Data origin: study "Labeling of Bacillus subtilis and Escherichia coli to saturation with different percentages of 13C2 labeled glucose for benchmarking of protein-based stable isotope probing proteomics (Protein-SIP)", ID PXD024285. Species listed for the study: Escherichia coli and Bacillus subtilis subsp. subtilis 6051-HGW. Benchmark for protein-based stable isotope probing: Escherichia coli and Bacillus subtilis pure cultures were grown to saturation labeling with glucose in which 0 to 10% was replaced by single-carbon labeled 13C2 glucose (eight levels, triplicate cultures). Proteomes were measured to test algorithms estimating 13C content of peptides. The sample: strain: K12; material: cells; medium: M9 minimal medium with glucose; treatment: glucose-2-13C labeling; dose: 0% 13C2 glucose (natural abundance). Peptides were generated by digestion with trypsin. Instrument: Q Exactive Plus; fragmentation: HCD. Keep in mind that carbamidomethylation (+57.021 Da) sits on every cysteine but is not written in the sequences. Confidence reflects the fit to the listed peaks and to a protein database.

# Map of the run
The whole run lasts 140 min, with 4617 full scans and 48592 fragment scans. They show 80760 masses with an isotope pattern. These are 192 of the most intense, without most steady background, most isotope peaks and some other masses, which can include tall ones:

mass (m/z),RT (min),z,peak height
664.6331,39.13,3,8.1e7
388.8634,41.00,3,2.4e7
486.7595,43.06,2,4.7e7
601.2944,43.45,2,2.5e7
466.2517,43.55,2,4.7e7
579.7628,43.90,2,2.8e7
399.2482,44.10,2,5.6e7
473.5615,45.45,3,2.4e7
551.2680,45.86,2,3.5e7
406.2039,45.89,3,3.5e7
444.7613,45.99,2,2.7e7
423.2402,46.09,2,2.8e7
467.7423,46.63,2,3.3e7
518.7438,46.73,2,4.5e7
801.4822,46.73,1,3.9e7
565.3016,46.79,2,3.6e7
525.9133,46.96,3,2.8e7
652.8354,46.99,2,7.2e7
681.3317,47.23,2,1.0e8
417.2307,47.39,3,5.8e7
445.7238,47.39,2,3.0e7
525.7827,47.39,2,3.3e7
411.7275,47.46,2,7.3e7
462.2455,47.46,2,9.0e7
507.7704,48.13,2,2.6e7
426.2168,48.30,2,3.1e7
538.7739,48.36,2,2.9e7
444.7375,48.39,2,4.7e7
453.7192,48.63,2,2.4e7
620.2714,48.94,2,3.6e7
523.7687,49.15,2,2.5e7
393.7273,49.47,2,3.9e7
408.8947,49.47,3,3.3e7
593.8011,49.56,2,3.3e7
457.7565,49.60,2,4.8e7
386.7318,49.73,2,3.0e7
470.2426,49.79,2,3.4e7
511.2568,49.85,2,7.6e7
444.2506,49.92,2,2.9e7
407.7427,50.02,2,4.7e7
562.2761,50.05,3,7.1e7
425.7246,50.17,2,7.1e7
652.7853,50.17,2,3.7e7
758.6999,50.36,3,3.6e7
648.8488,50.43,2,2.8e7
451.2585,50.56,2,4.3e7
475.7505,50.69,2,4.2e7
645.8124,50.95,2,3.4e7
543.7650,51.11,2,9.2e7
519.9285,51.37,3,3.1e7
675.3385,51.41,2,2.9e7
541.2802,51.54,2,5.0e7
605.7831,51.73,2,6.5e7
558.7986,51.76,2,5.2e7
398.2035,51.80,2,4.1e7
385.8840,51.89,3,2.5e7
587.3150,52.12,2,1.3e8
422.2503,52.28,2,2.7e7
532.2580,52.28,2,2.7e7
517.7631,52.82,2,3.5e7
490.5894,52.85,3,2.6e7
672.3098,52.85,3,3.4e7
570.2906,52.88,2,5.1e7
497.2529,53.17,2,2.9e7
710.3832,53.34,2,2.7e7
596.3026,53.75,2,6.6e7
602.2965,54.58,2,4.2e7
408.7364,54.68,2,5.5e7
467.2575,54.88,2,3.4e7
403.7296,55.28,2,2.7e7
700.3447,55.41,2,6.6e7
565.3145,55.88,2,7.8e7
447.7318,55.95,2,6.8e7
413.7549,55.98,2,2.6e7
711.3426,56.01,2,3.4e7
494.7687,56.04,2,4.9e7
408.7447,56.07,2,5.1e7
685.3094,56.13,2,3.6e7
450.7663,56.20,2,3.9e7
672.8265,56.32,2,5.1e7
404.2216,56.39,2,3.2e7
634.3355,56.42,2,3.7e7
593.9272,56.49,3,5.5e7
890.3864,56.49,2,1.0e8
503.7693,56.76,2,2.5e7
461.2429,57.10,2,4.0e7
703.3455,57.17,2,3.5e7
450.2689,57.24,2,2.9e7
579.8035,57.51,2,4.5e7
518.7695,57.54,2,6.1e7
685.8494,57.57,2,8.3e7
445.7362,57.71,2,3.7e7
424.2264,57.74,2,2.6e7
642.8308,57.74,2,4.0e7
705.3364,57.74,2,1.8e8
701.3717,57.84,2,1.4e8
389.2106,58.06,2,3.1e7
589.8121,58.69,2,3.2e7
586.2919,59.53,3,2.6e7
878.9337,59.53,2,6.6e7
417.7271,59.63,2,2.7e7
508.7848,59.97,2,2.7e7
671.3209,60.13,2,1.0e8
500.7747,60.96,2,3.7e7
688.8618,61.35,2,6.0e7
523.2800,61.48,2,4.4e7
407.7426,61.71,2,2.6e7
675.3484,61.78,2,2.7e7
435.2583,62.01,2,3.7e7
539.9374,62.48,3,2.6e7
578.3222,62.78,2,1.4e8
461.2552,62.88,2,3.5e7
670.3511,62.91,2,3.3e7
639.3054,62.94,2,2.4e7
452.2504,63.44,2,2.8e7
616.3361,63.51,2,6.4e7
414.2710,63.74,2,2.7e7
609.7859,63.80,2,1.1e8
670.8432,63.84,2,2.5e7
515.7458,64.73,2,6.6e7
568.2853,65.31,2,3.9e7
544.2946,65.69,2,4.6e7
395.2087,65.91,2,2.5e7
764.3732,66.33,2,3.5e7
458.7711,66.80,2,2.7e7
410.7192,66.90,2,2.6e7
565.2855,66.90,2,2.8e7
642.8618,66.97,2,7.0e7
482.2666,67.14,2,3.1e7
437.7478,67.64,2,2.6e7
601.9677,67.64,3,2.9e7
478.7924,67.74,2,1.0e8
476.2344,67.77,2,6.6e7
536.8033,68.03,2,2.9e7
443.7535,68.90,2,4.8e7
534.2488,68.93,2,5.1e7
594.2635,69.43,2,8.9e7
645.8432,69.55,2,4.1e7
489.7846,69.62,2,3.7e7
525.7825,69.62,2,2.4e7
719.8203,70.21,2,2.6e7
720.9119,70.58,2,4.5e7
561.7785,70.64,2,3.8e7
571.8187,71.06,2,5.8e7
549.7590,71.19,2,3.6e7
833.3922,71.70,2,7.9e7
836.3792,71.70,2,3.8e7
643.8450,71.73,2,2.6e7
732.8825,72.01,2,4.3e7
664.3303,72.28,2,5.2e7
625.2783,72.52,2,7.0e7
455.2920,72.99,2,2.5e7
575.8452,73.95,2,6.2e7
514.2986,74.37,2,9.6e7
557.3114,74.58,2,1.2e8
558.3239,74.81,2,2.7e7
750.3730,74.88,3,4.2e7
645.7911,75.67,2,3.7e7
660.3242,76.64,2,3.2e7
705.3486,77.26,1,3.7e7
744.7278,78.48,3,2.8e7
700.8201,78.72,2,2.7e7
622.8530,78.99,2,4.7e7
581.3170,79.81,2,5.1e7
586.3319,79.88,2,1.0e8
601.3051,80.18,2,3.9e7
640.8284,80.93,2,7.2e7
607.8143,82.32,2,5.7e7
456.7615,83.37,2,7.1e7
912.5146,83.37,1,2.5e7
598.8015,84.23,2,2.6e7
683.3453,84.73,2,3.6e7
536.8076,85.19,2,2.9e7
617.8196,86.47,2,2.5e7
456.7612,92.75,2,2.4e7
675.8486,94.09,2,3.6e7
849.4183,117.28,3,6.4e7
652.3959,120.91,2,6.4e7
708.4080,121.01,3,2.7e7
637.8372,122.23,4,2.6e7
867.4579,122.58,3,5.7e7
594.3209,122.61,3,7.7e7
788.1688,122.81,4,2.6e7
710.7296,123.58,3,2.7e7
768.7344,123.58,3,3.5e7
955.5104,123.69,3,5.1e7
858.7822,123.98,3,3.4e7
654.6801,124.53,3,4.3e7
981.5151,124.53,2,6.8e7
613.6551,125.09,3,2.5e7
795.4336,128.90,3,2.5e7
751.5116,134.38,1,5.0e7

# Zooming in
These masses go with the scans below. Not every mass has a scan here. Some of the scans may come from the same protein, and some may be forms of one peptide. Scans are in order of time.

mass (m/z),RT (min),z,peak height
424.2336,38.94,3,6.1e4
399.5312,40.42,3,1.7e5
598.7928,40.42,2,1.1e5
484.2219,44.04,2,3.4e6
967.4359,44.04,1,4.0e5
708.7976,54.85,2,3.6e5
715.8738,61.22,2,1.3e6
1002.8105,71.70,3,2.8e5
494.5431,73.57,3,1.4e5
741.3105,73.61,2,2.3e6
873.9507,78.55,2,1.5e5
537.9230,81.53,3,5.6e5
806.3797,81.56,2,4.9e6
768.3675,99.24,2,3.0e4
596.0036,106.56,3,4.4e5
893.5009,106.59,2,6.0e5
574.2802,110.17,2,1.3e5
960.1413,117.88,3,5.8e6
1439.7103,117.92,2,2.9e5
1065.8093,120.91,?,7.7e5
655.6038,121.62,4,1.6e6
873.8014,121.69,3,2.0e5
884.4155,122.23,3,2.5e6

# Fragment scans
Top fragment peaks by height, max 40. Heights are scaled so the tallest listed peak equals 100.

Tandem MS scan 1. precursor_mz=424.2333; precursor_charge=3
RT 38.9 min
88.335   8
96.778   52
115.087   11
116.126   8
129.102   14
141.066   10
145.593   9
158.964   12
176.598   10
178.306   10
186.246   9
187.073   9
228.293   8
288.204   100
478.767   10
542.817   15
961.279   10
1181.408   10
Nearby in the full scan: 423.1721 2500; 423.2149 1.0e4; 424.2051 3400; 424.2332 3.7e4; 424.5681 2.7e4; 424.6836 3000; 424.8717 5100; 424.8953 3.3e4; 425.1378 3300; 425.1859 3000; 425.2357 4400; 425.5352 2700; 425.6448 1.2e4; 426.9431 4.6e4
Matched peaks: 187.07 (b2); 288.20 (y2); 478.77 (y8++); 542.82 (y9++)
Leading candidate: ADKRPVNSDLR
Confidence: highly likely, 90%
Source protein: Replicative DNA helicase DnaB (dnaB, Q8X5V3)

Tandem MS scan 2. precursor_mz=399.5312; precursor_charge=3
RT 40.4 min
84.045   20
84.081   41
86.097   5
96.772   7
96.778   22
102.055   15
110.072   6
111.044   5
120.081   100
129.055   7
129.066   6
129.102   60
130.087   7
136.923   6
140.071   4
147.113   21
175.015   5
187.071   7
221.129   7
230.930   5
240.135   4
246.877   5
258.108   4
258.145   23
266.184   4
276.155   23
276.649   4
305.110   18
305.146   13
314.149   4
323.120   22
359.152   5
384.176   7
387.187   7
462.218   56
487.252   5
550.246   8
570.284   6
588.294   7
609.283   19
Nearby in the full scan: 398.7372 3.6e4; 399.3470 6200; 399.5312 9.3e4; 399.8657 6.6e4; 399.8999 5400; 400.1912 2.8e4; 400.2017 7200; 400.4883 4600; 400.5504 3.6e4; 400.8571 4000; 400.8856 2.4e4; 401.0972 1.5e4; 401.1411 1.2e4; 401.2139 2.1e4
Matched peaks: 84.05 (immonium E-H2O); 84.08 (immonium K-NH3); 102.06 (immonium E); 120.08 (immonium F); 129.07 (internal AG); 129.10 (y1-H2O); 130.09 (y1-NH3); 147.11 (y1); 187.07 (internal GE); 258.11 (internal AGE); 258.15 (y2-H2O); 276.16 (y2); 305.15 (y5++); 359.15 (internal AGET); 387.19 (y3-H2O); 462.22 (y4); 487.25 (b5); 570.28 (b6-H2O); 588.29 (b6); 609.28 (y5)
Leading candidate: TKAGETFGEEK
Confidence: almost certain, 99%
Source protein: Phosphoenolpyruvate-protein phosphotransferase (ptsI, P08839)

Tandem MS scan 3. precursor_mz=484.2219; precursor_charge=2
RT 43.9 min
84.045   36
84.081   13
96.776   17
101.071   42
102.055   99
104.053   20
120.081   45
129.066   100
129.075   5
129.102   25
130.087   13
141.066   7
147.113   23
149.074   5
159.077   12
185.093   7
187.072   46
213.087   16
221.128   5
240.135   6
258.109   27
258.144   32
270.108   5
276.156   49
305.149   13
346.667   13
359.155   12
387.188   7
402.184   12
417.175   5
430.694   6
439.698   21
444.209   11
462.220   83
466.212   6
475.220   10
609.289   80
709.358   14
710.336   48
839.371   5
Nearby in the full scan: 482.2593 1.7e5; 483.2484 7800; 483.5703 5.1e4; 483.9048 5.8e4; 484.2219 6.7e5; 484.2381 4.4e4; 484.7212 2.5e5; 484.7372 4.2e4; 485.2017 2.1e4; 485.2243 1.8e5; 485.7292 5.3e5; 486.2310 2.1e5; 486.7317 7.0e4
Relative to scan 2, the neutral mass is about 229.14 Da lighter. The peaks in common include scan 2's y1, y2, y4, y5 and y5++. Shifted by that mass: scan 2's b5 to 258.11 (b3 here), b6 to 359.16 (b4 here).
Matched peaks: 84.05 (immonium E-H2O); 84.08 (immonium K-NH3); 101.07 (a2); 102.06 (immonium E); 120.08 (immonium F); 129.07 (b2); 129.10 (y1-H2O); 130.09 (y1-NH3); 147.11 (y1); 159.08 (internal GE-CO); 187.07 (internal GE); 258.11 (b3); 258.14 (y2-H2O); 276.16 (y2); 305.15 (y5++); 346.67 (y6-H2O++); 359.16 (b4); 387.19 (y3-H2O); 439.70 (y8-H2O++); 444.21 (y4-H2O); 462.22 (y4); 475.22 (p-H2O++); 609.29 (y5); 710.34 (y6); 839.37 (y7)
Leading candidate: AGETFGEEK
Confidence: almost certain, 99%
Source protein: Phosphoenolpyruvate-protein phosphotransferase (ptsI, P08839)

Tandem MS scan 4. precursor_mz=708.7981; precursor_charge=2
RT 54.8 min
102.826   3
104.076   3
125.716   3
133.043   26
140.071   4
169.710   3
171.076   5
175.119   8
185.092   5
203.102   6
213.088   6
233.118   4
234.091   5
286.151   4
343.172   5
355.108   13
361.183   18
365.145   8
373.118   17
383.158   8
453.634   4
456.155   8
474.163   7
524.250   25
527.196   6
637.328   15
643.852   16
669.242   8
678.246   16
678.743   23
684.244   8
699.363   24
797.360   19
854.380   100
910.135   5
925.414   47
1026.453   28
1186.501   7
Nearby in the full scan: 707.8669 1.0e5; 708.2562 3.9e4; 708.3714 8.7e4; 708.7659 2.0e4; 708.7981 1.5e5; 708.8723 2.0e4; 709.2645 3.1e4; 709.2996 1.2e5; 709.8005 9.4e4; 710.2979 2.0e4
Matched peaks: 133.04 (immonium C(cam)); 203.10 (a2); 213.09 (b2-H2O); 343.17 (y3-H2O); 361.18 (y3); 373.12 (b3-H2O); 474.16 (b4-H2O); 524.25 (y4); 637.33 (y5); 797.36 (y6); 854.38 (y7); 925.41 (y8); 1026.45 (y9); 1186.50 (y10)
Leading candidate: ETCTAGCIYRGE
Confidence: almost certain, 99%
Source protein: 6-carboxy-5,6,7,8-tetrahydropterin synthase (queD, P65871)

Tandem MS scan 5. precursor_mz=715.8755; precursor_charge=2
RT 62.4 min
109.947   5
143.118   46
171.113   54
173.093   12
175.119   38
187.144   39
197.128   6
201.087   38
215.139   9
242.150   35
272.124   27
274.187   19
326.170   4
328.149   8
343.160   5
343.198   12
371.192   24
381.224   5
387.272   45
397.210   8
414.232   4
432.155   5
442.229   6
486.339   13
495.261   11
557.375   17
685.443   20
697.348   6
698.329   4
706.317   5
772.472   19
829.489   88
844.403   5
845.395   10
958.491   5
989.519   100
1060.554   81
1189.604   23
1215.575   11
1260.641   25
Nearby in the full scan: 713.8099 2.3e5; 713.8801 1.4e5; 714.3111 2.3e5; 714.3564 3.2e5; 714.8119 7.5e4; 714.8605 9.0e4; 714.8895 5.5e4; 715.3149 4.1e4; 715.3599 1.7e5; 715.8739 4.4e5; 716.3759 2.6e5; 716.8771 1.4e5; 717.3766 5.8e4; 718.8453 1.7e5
Matched peaks: 143.12 (a2); 171.11 (b2); 173.09 (internal AE-CO); 175.12 (y1); 201.09 (internal AE); 242.15 (b3); 272.12 (internal AEA); 274.19 (y2); 343.20 (a4); 371.19 (b4); 387.27 (y3); 414.23 (a5); 432.16 (internal AEAC); 442.23 (b5); 486.34 (y4); 495.26 (y9++); 557.38 (y5); 685.44 (y6); 772.47 (y7); 829.49 (y8); 989.52 (y9); 1060.55 (y10); 1189.60 (y11); 1260.64 (y12)
Leading candidate: AVAEACGSQAVIVR
Confidence: almost certain, 99%
Source protein: Phosphoenolpyruvate-protein phosphotransferase (ptsI, P08839)

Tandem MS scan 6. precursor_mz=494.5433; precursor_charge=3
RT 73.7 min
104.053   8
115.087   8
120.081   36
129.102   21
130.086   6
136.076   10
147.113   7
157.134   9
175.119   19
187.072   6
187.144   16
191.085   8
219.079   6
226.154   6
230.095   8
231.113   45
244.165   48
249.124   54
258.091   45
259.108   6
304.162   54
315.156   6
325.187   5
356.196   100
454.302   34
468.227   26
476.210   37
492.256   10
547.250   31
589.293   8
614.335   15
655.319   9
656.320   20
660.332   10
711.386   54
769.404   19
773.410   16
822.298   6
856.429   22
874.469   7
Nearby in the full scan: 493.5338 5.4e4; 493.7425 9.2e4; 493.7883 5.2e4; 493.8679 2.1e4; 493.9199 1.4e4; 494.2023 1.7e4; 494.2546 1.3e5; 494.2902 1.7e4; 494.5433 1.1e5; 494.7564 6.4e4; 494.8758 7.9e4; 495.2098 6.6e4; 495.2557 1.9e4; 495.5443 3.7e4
Matched peaks: 104.05 (immonium M); 175.12 (y1); 230.10 (y4-NH3++); 304.16 (y2); 476.21 (y4); 547.25 (y5); 660.33 (y6); 822.30 (b7)
Leading candidate: WTGMCGELAGDER
Confidence: highly likely, 90%
Source protein: Phosphoenolpyruvate-protein phosphotransferase (ptsI, P08839)

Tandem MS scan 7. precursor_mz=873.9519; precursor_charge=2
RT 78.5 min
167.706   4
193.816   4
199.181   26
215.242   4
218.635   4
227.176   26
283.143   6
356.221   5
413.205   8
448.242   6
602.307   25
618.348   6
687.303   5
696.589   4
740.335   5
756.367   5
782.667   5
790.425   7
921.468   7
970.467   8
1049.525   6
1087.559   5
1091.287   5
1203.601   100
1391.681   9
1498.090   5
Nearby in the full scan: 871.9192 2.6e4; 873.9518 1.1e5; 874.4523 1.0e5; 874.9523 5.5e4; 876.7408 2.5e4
Matched peaks: 199.18 (a2); 227.18 (b2); 356.22 (b3); 448.24 (y4); 602.31 (y12++); 618.35 (y6); 790.43 (y8); 921.47 (y9); 1049.53 (y10); 1203.60 (y12); 1391.68 (y14)
Leading candidate: ILESTPGQMTAAVDVSK
Confidence: almost certain, 99%
Source protein: Ribosome association toxin RatA (ratA, P0AGL5)

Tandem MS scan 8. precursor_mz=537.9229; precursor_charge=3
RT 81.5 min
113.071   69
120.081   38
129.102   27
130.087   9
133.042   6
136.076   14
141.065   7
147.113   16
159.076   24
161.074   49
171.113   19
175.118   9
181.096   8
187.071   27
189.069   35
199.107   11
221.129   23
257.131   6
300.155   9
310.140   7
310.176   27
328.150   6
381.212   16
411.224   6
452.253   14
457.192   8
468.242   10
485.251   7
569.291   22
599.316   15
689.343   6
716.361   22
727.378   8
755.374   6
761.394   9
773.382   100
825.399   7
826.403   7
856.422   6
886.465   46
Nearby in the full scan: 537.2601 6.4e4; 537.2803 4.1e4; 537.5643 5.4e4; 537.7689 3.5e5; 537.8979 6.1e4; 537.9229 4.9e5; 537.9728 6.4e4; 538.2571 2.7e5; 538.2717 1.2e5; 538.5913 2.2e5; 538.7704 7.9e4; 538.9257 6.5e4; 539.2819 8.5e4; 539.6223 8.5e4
Matched peaks: 120.08 (immonium F); 129.10 (y1-H2O); 130.09 (y1-NH3); 136.08 (immonium Y); 147.11 (y1); 159.08 (a2); 187.07 (b2); 300.16 (b3); 310.14 (internal PTE-H2O); 310.18 (y2); 328.15 (internal PTE); 381.21 (y3); 452.25 (y4); 457.19 (internal PTEE); 599.32 (y5); 727.38 (y6); 856.42 (y7)
Leading candidate: DALPTEEEQFAAYK
Confidence: almost certain, 99%
Source protein: Phosphoenolpyruvate-protein phosphotransferase (ptsI, P08839)
Probable co-eluting peptide: GMLGFTGTYK [z=2] - 189.07 (b2); 411.22 (y3); 468.24 (y4); 569.29 (y5); 716.36 (y6); 773.38 (y7); 886.47 (y8)

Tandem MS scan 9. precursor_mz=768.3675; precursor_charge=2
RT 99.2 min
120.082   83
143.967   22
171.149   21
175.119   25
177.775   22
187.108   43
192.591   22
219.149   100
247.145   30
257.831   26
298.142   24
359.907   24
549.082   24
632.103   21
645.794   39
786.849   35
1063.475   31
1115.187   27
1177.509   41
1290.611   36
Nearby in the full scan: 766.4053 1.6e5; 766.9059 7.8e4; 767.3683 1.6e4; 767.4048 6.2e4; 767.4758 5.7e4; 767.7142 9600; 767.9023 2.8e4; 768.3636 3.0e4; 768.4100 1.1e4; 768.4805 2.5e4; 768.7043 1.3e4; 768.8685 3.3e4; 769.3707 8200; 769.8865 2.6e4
Matched peaks: none made
Leading candidate: no peptide assigned

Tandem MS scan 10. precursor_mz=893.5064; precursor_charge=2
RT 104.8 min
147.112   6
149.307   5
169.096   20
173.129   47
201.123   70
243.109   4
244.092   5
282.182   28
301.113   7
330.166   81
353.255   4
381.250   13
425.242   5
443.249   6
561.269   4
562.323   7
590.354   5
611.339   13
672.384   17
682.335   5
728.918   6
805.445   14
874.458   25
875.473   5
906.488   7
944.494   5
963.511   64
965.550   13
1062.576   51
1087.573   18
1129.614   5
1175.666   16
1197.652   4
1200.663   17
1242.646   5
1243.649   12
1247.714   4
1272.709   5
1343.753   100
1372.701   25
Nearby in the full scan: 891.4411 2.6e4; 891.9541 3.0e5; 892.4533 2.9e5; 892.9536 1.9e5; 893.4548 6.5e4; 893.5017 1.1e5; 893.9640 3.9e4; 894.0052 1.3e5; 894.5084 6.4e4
Matched peaks: 147.11 (y1); 169.10 (internal PA); 173.13 (a2); 201.12 (b2); 282.18 (internal LPA); 330.17 (b3); 381.25 (internal PAIV); 425.24 (b4-H2O); 443.25 (b4); 562.32 (y5); 611.34 (b6); 672.38 (y14++); 728.92 (y15++); 805.45 (y8); 906.49 (y9); 963.51 (y10); 1062.58 (y11); 1175.67 (y12); 1343.75 (y14)
Leading candidate: SLELPAIVGTGSVTSQVK
Confidence: highly likely, 90%
Source protein: Phosphoenolpyruvate-protein phosphotransferase (ptsI, P08839)

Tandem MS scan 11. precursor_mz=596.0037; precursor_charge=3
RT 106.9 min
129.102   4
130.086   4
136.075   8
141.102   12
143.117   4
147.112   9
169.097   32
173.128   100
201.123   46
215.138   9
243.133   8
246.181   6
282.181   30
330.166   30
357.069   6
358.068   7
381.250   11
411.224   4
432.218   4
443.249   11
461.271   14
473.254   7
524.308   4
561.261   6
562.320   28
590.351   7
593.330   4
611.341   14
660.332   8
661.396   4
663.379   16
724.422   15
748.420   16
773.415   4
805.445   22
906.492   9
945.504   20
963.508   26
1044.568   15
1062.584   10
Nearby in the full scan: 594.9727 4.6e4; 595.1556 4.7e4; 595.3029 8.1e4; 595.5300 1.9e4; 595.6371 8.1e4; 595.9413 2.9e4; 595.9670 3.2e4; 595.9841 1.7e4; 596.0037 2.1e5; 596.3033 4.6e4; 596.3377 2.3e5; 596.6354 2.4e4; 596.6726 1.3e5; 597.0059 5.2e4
Same neutral mass as scan 10, in a different charge state, but 2 min later. Recurring here: that scan's b4, b6, y1, y5, y8, y9, y10 and y11.
Matched peaks: 129.10 (y1-H2O); 130.09 (y1-NH3); 141.10 (internal PA-CO); 147.11 (y1); 169.10 (internal PA); 173.13 (a2); 201.12 (b2); 215.14 (internal LE-CO); 243.13 (internal LE); 246.18 (y2); 282.18 (internal LPA); 330.17 (b3); 381.25 (internal PAIV); 411.22 (internal ELPA); 443.25 (b4); 461.27 (y4); 473.25 (y10-H2O++); 562.32 (y5); 593.33 (b6-H2O); 611.34 (b6); 661.40 (y6); 663.38 (y14-H2O++); 724.42 (b7); 748.42 (y7); 805.45 (y8); 906.49 (y9); 945.50 (y10-H2O); 963.51 (y10); 1044.57 (y11-H2O); 1062.58 (y11)
Leading candidate: SLELPAIVGTGSVTSQVK
Confidence: almost certain, 99%
Source protein: Phosphoenolpyruvate-protein phosphotransferase (ptsI, P08839)

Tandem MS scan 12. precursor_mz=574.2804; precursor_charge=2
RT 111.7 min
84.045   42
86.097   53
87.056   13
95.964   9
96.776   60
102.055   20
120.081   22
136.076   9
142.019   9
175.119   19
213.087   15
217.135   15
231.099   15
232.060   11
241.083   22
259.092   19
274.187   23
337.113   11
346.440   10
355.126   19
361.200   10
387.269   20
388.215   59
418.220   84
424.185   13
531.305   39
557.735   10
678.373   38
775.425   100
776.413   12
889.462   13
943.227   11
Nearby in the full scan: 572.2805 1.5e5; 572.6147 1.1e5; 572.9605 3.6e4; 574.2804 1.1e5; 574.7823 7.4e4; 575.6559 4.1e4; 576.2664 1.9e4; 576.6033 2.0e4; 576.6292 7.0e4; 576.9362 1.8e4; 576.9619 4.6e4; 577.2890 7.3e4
Matched peaks: 84.05 (immonium E-H2O); 86.10 (immonium L/I); 87.06 (immonium N); 102.06 (a1); 120.08 (immonium F); 175.12 (y1); 231.10 (a2); 241.08 (b2-H2O); 259.09 (b2); 355.13 (b3-H2O); 361.20 (y2); 388.22 (y6++); 418.22 (y3); 531.31 (y4); 678.37 (y5); 775.43 (y6); 889.46 (y7)
Leading candidate: EENPFLGWR
Confidence: almost certain, 99%
Source protein: Phosphoenolpyruvate-protein phosphotransferase (ptsI, P08839)

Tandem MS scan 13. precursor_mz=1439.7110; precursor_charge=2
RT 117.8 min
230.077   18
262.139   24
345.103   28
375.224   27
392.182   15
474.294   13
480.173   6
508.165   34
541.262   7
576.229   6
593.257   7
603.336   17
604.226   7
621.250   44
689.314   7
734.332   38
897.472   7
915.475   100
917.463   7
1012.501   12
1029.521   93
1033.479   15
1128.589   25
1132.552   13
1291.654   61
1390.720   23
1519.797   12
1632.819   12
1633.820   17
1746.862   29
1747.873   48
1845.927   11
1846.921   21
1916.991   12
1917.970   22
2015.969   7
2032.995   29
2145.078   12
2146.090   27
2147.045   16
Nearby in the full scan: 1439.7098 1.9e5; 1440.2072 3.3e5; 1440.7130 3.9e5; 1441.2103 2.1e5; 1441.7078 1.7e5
Matched peaks: 230.08 (b2); 262.14 (y2); 345.10 (b3); 375.22 (y3); 392.18 (internal DYL); 474.29 (y4); 480.17 (a4); 508.17 (b4); 541.26 (internal PTNEV); 593.26 (a5); 603.34 (y5); 604.23 (b5-NH3); 621.25 (b5); 734.33 (b6); 897.47 (y8-H2O); 915.48 (y8); 1012.50 (y9-NH3); 1029.52 (y9); 1033.48 (b9); 1128.59 (y10); 1132.55 (b10); 1291.65 (y11); 1390.72 (y12); 1632.82 (y14); 1633.82 (y14 M+1); 1746.86 (y15); 1747.87 (y15 M+1); 1845.93 (y16); 1846.92 (y16 M+1); 2145.08 (y19); 2146.09 (y19 M+1)
Leading candidate: NDDYLILDAVNNQVYVNPTNEVIDK
Confidence: almost certain, 99%
Source protein: Phosphoenolpyruvate-protein phosphotransferase (ptsI, P08839)

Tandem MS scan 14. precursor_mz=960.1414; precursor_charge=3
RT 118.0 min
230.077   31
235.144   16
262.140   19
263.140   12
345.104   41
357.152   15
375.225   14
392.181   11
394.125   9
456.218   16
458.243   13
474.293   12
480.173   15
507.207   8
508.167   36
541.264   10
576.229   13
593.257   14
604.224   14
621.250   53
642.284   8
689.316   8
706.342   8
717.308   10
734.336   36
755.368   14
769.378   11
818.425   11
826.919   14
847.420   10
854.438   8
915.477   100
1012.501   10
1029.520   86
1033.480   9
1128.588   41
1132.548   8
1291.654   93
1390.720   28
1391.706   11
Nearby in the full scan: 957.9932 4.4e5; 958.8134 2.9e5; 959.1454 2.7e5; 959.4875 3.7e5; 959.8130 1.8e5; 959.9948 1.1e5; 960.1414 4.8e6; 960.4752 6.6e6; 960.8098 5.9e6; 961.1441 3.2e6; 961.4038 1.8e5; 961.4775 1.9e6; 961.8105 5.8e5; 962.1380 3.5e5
The same neutral mass as scan 13, at another charge and at about the same time. The peaks in common include that scan's y2, y3, y4, y8, y9, y10, y11 and y12.
Matched peaks: 230.08 (b2); 235.14 (internal VY-CO); 262.14 (y2); 263.14 (internal VY); 345.10 (b3); 357.15 (internal NNQ); 375.23 (y3); 392.18 (internal DYL); 394.13 (internal DDY); 456.22 (internal VNNQ); 458.24 (y8++); 474.29 (y4); 480.17 (a4); 507.21 (internal DDYL); 508.17 (b4); 541.26 (internal PTNEV); 593.26 (a5); 604.22 (b5-NH3); 621.25 (b5); 706.34 (a6); 717.31 (b6-NH3); 734.34 (b6); 818.43 (y7); 847.42 (b7); 915.48 (y8); 1012.50 (y9-NH3); 1029.52 (y9); 1033.48 (b9); 1128.59 (y10); 1132.55 (b10); 1291.65 (y11); 1390.72 (y12)
Leading candidate: NDDYLILDAVNNQVYVNPTNEVIDK
Confidence: almost certain, 99%
Source protein: Phosphoenolpyruvate-protein phosphotransferase (ptsI, P08839)

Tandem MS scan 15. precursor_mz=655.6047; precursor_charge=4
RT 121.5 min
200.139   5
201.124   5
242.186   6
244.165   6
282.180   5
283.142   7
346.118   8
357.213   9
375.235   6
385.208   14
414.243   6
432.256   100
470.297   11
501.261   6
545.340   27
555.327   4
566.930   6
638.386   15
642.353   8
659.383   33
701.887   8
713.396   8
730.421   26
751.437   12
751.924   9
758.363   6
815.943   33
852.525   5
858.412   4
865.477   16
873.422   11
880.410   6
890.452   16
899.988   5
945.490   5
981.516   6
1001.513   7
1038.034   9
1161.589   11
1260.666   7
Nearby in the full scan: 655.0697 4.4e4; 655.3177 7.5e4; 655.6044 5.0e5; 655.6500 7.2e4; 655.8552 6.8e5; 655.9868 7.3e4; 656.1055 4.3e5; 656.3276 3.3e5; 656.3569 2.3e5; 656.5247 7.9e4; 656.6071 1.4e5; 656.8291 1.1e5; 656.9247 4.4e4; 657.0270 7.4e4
Matched peaks: 201.12 (internal TV); 242.19 (b2); 282.18 (internal LPA); 346.12 (internal CAN); 357.21 (b3); 375.24 (y3); 414.24 (y4-H2O); 432.26 (y4); 470.30 (b4); 545.34 (y5); 638.39 (b6); 642.35 (y6-NH3); 659.38 (y6); 701.89 (b13++); 713.40 (y7-NH3); 730.42 (y7); 815.94 (b15++); 852.53 (b8); 865.48 (b16++); 873.42 (y8-NH3); 890.45 (y8); 945.49 (b17++); 1038.03 (b19++)
Leading candidate: LKDLPAITLDGHQVEVCANIGTVR
Confidence: almost certain, 99%
Source protein: Phosphoenolpyruvate-protein phosphotransferase (ptsI, P08839)

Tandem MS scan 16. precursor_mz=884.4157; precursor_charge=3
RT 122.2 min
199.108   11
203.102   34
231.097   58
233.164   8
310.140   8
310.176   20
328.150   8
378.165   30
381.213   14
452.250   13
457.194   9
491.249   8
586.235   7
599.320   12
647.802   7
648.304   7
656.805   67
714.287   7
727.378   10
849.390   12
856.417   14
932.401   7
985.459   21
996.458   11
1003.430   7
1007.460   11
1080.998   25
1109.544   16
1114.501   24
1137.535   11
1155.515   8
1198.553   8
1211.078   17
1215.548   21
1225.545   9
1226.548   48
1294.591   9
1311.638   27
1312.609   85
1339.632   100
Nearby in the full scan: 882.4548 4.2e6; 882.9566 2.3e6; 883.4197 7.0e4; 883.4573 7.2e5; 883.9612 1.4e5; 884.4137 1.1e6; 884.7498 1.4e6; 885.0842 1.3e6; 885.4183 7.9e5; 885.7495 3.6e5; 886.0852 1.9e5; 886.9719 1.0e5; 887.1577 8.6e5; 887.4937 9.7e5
Compared with scan 8, this peptide measures about 1039.48 Da heavier. Recurring here: that scan's y2, y3, y4, y5, y6 and y7. Moved by the same mass: that scan's b2 to 1226.55 (b10 here), b3 to 1339.63 (b11 here).
Matched peaks: 199.11 (internal PT); 203.10 (a2); 231.10 (b2); 310.14 (internal PTE-H2O); 310.18 (y2); 328.15 (internal PTE); 378.17 (b3); 381.21 (y3); 452.25 (y4); 457.19 (internal PTEE); 491.25 (b4); 586.24 (internal PTEEE); 599.32 (y5); 647.80 (y11-H2O++); 648.30 (y11-H2O++ M+1); 656.81 (y11++); 727.38 (y6); 856.42 (y7); 985.46 (y8); 1007.46 (y17++); 1081.00 (y18++); 1114.50 (y9); 1137.54 (y19++); 1155.52 (b9); 1198.55 (a10); 1211.08 (y20++); 1215.55 (y10); 1226.55 (b10); 1294.59 (y11-H2O); 1311.64 (a11); 1312.61 (y11); 1339.63 (b11)
Leading candidate: TEFLFMDRDALPTEEEQFAAYK
Confidence: almost certain, 99%
Source protein: Phosphoenolpyruvate-protein phosphotransferase (ptsI, P08839)

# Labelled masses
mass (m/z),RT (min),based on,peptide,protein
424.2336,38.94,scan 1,ADKRPVNSDLR,dnaB
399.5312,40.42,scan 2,TKAGETFGEEK,ptsI
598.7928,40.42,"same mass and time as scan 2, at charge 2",TKAGETFGEEK,ptsI
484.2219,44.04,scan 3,AGETFGEEK,ptsI
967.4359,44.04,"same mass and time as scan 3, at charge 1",AGETFGEEK,ptsI
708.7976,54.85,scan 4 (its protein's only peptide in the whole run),ETCTAGCIYRGE,queD (rests on one peptide)
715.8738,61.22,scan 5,AVAEACGSQAVIVR,ptsI
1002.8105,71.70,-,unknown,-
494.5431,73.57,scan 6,WTGMCGELAGDER,ptsI
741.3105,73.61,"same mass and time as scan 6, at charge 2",WTGMCGELAGDER,ptsI
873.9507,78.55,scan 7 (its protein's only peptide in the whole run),ILESTPGQMTAAVDVSK,ratA (rests on one peptide)
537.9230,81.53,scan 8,DALPTEEEQFAAYK,ptsI
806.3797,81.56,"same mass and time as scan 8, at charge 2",DALPTEEEQFAAYK,ptsI
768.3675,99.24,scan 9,unknown,-
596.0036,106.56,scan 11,SLELPAIVGTGSVTSQVK,ptsI
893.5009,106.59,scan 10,SLELPAIVGTGSVTSQVK,ptsI
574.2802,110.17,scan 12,EENPFLGWR,ptsI
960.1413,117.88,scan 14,NDDYLILDAVNNQVYVNPTNEVIDK,ptsI
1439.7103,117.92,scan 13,NDDYLILDAVNNQVYVNPTNEVIDK,ptsI
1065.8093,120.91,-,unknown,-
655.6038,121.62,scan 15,LKDLPAITLDGHQVEVCANIGTVR,ptsI
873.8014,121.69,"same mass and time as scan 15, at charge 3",LKDLPAITLDGHQVEVCANIGTVR,ptsI
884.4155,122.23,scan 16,TEFLFMDRDALPTEEEQFAAYK,ptsI

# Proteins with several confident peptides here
- Scans 2, 3, 5, 6, 8, 10, 11, 12, 13, 14, 15 and 16: 10 peptides of Phosphoenolpyruvate-protein phosphotransferase (ptsI, P08839). These scans cover residues 59-69, 196-238, 256-279, 297-332, 350-358 and 498-510 of its 575 residues.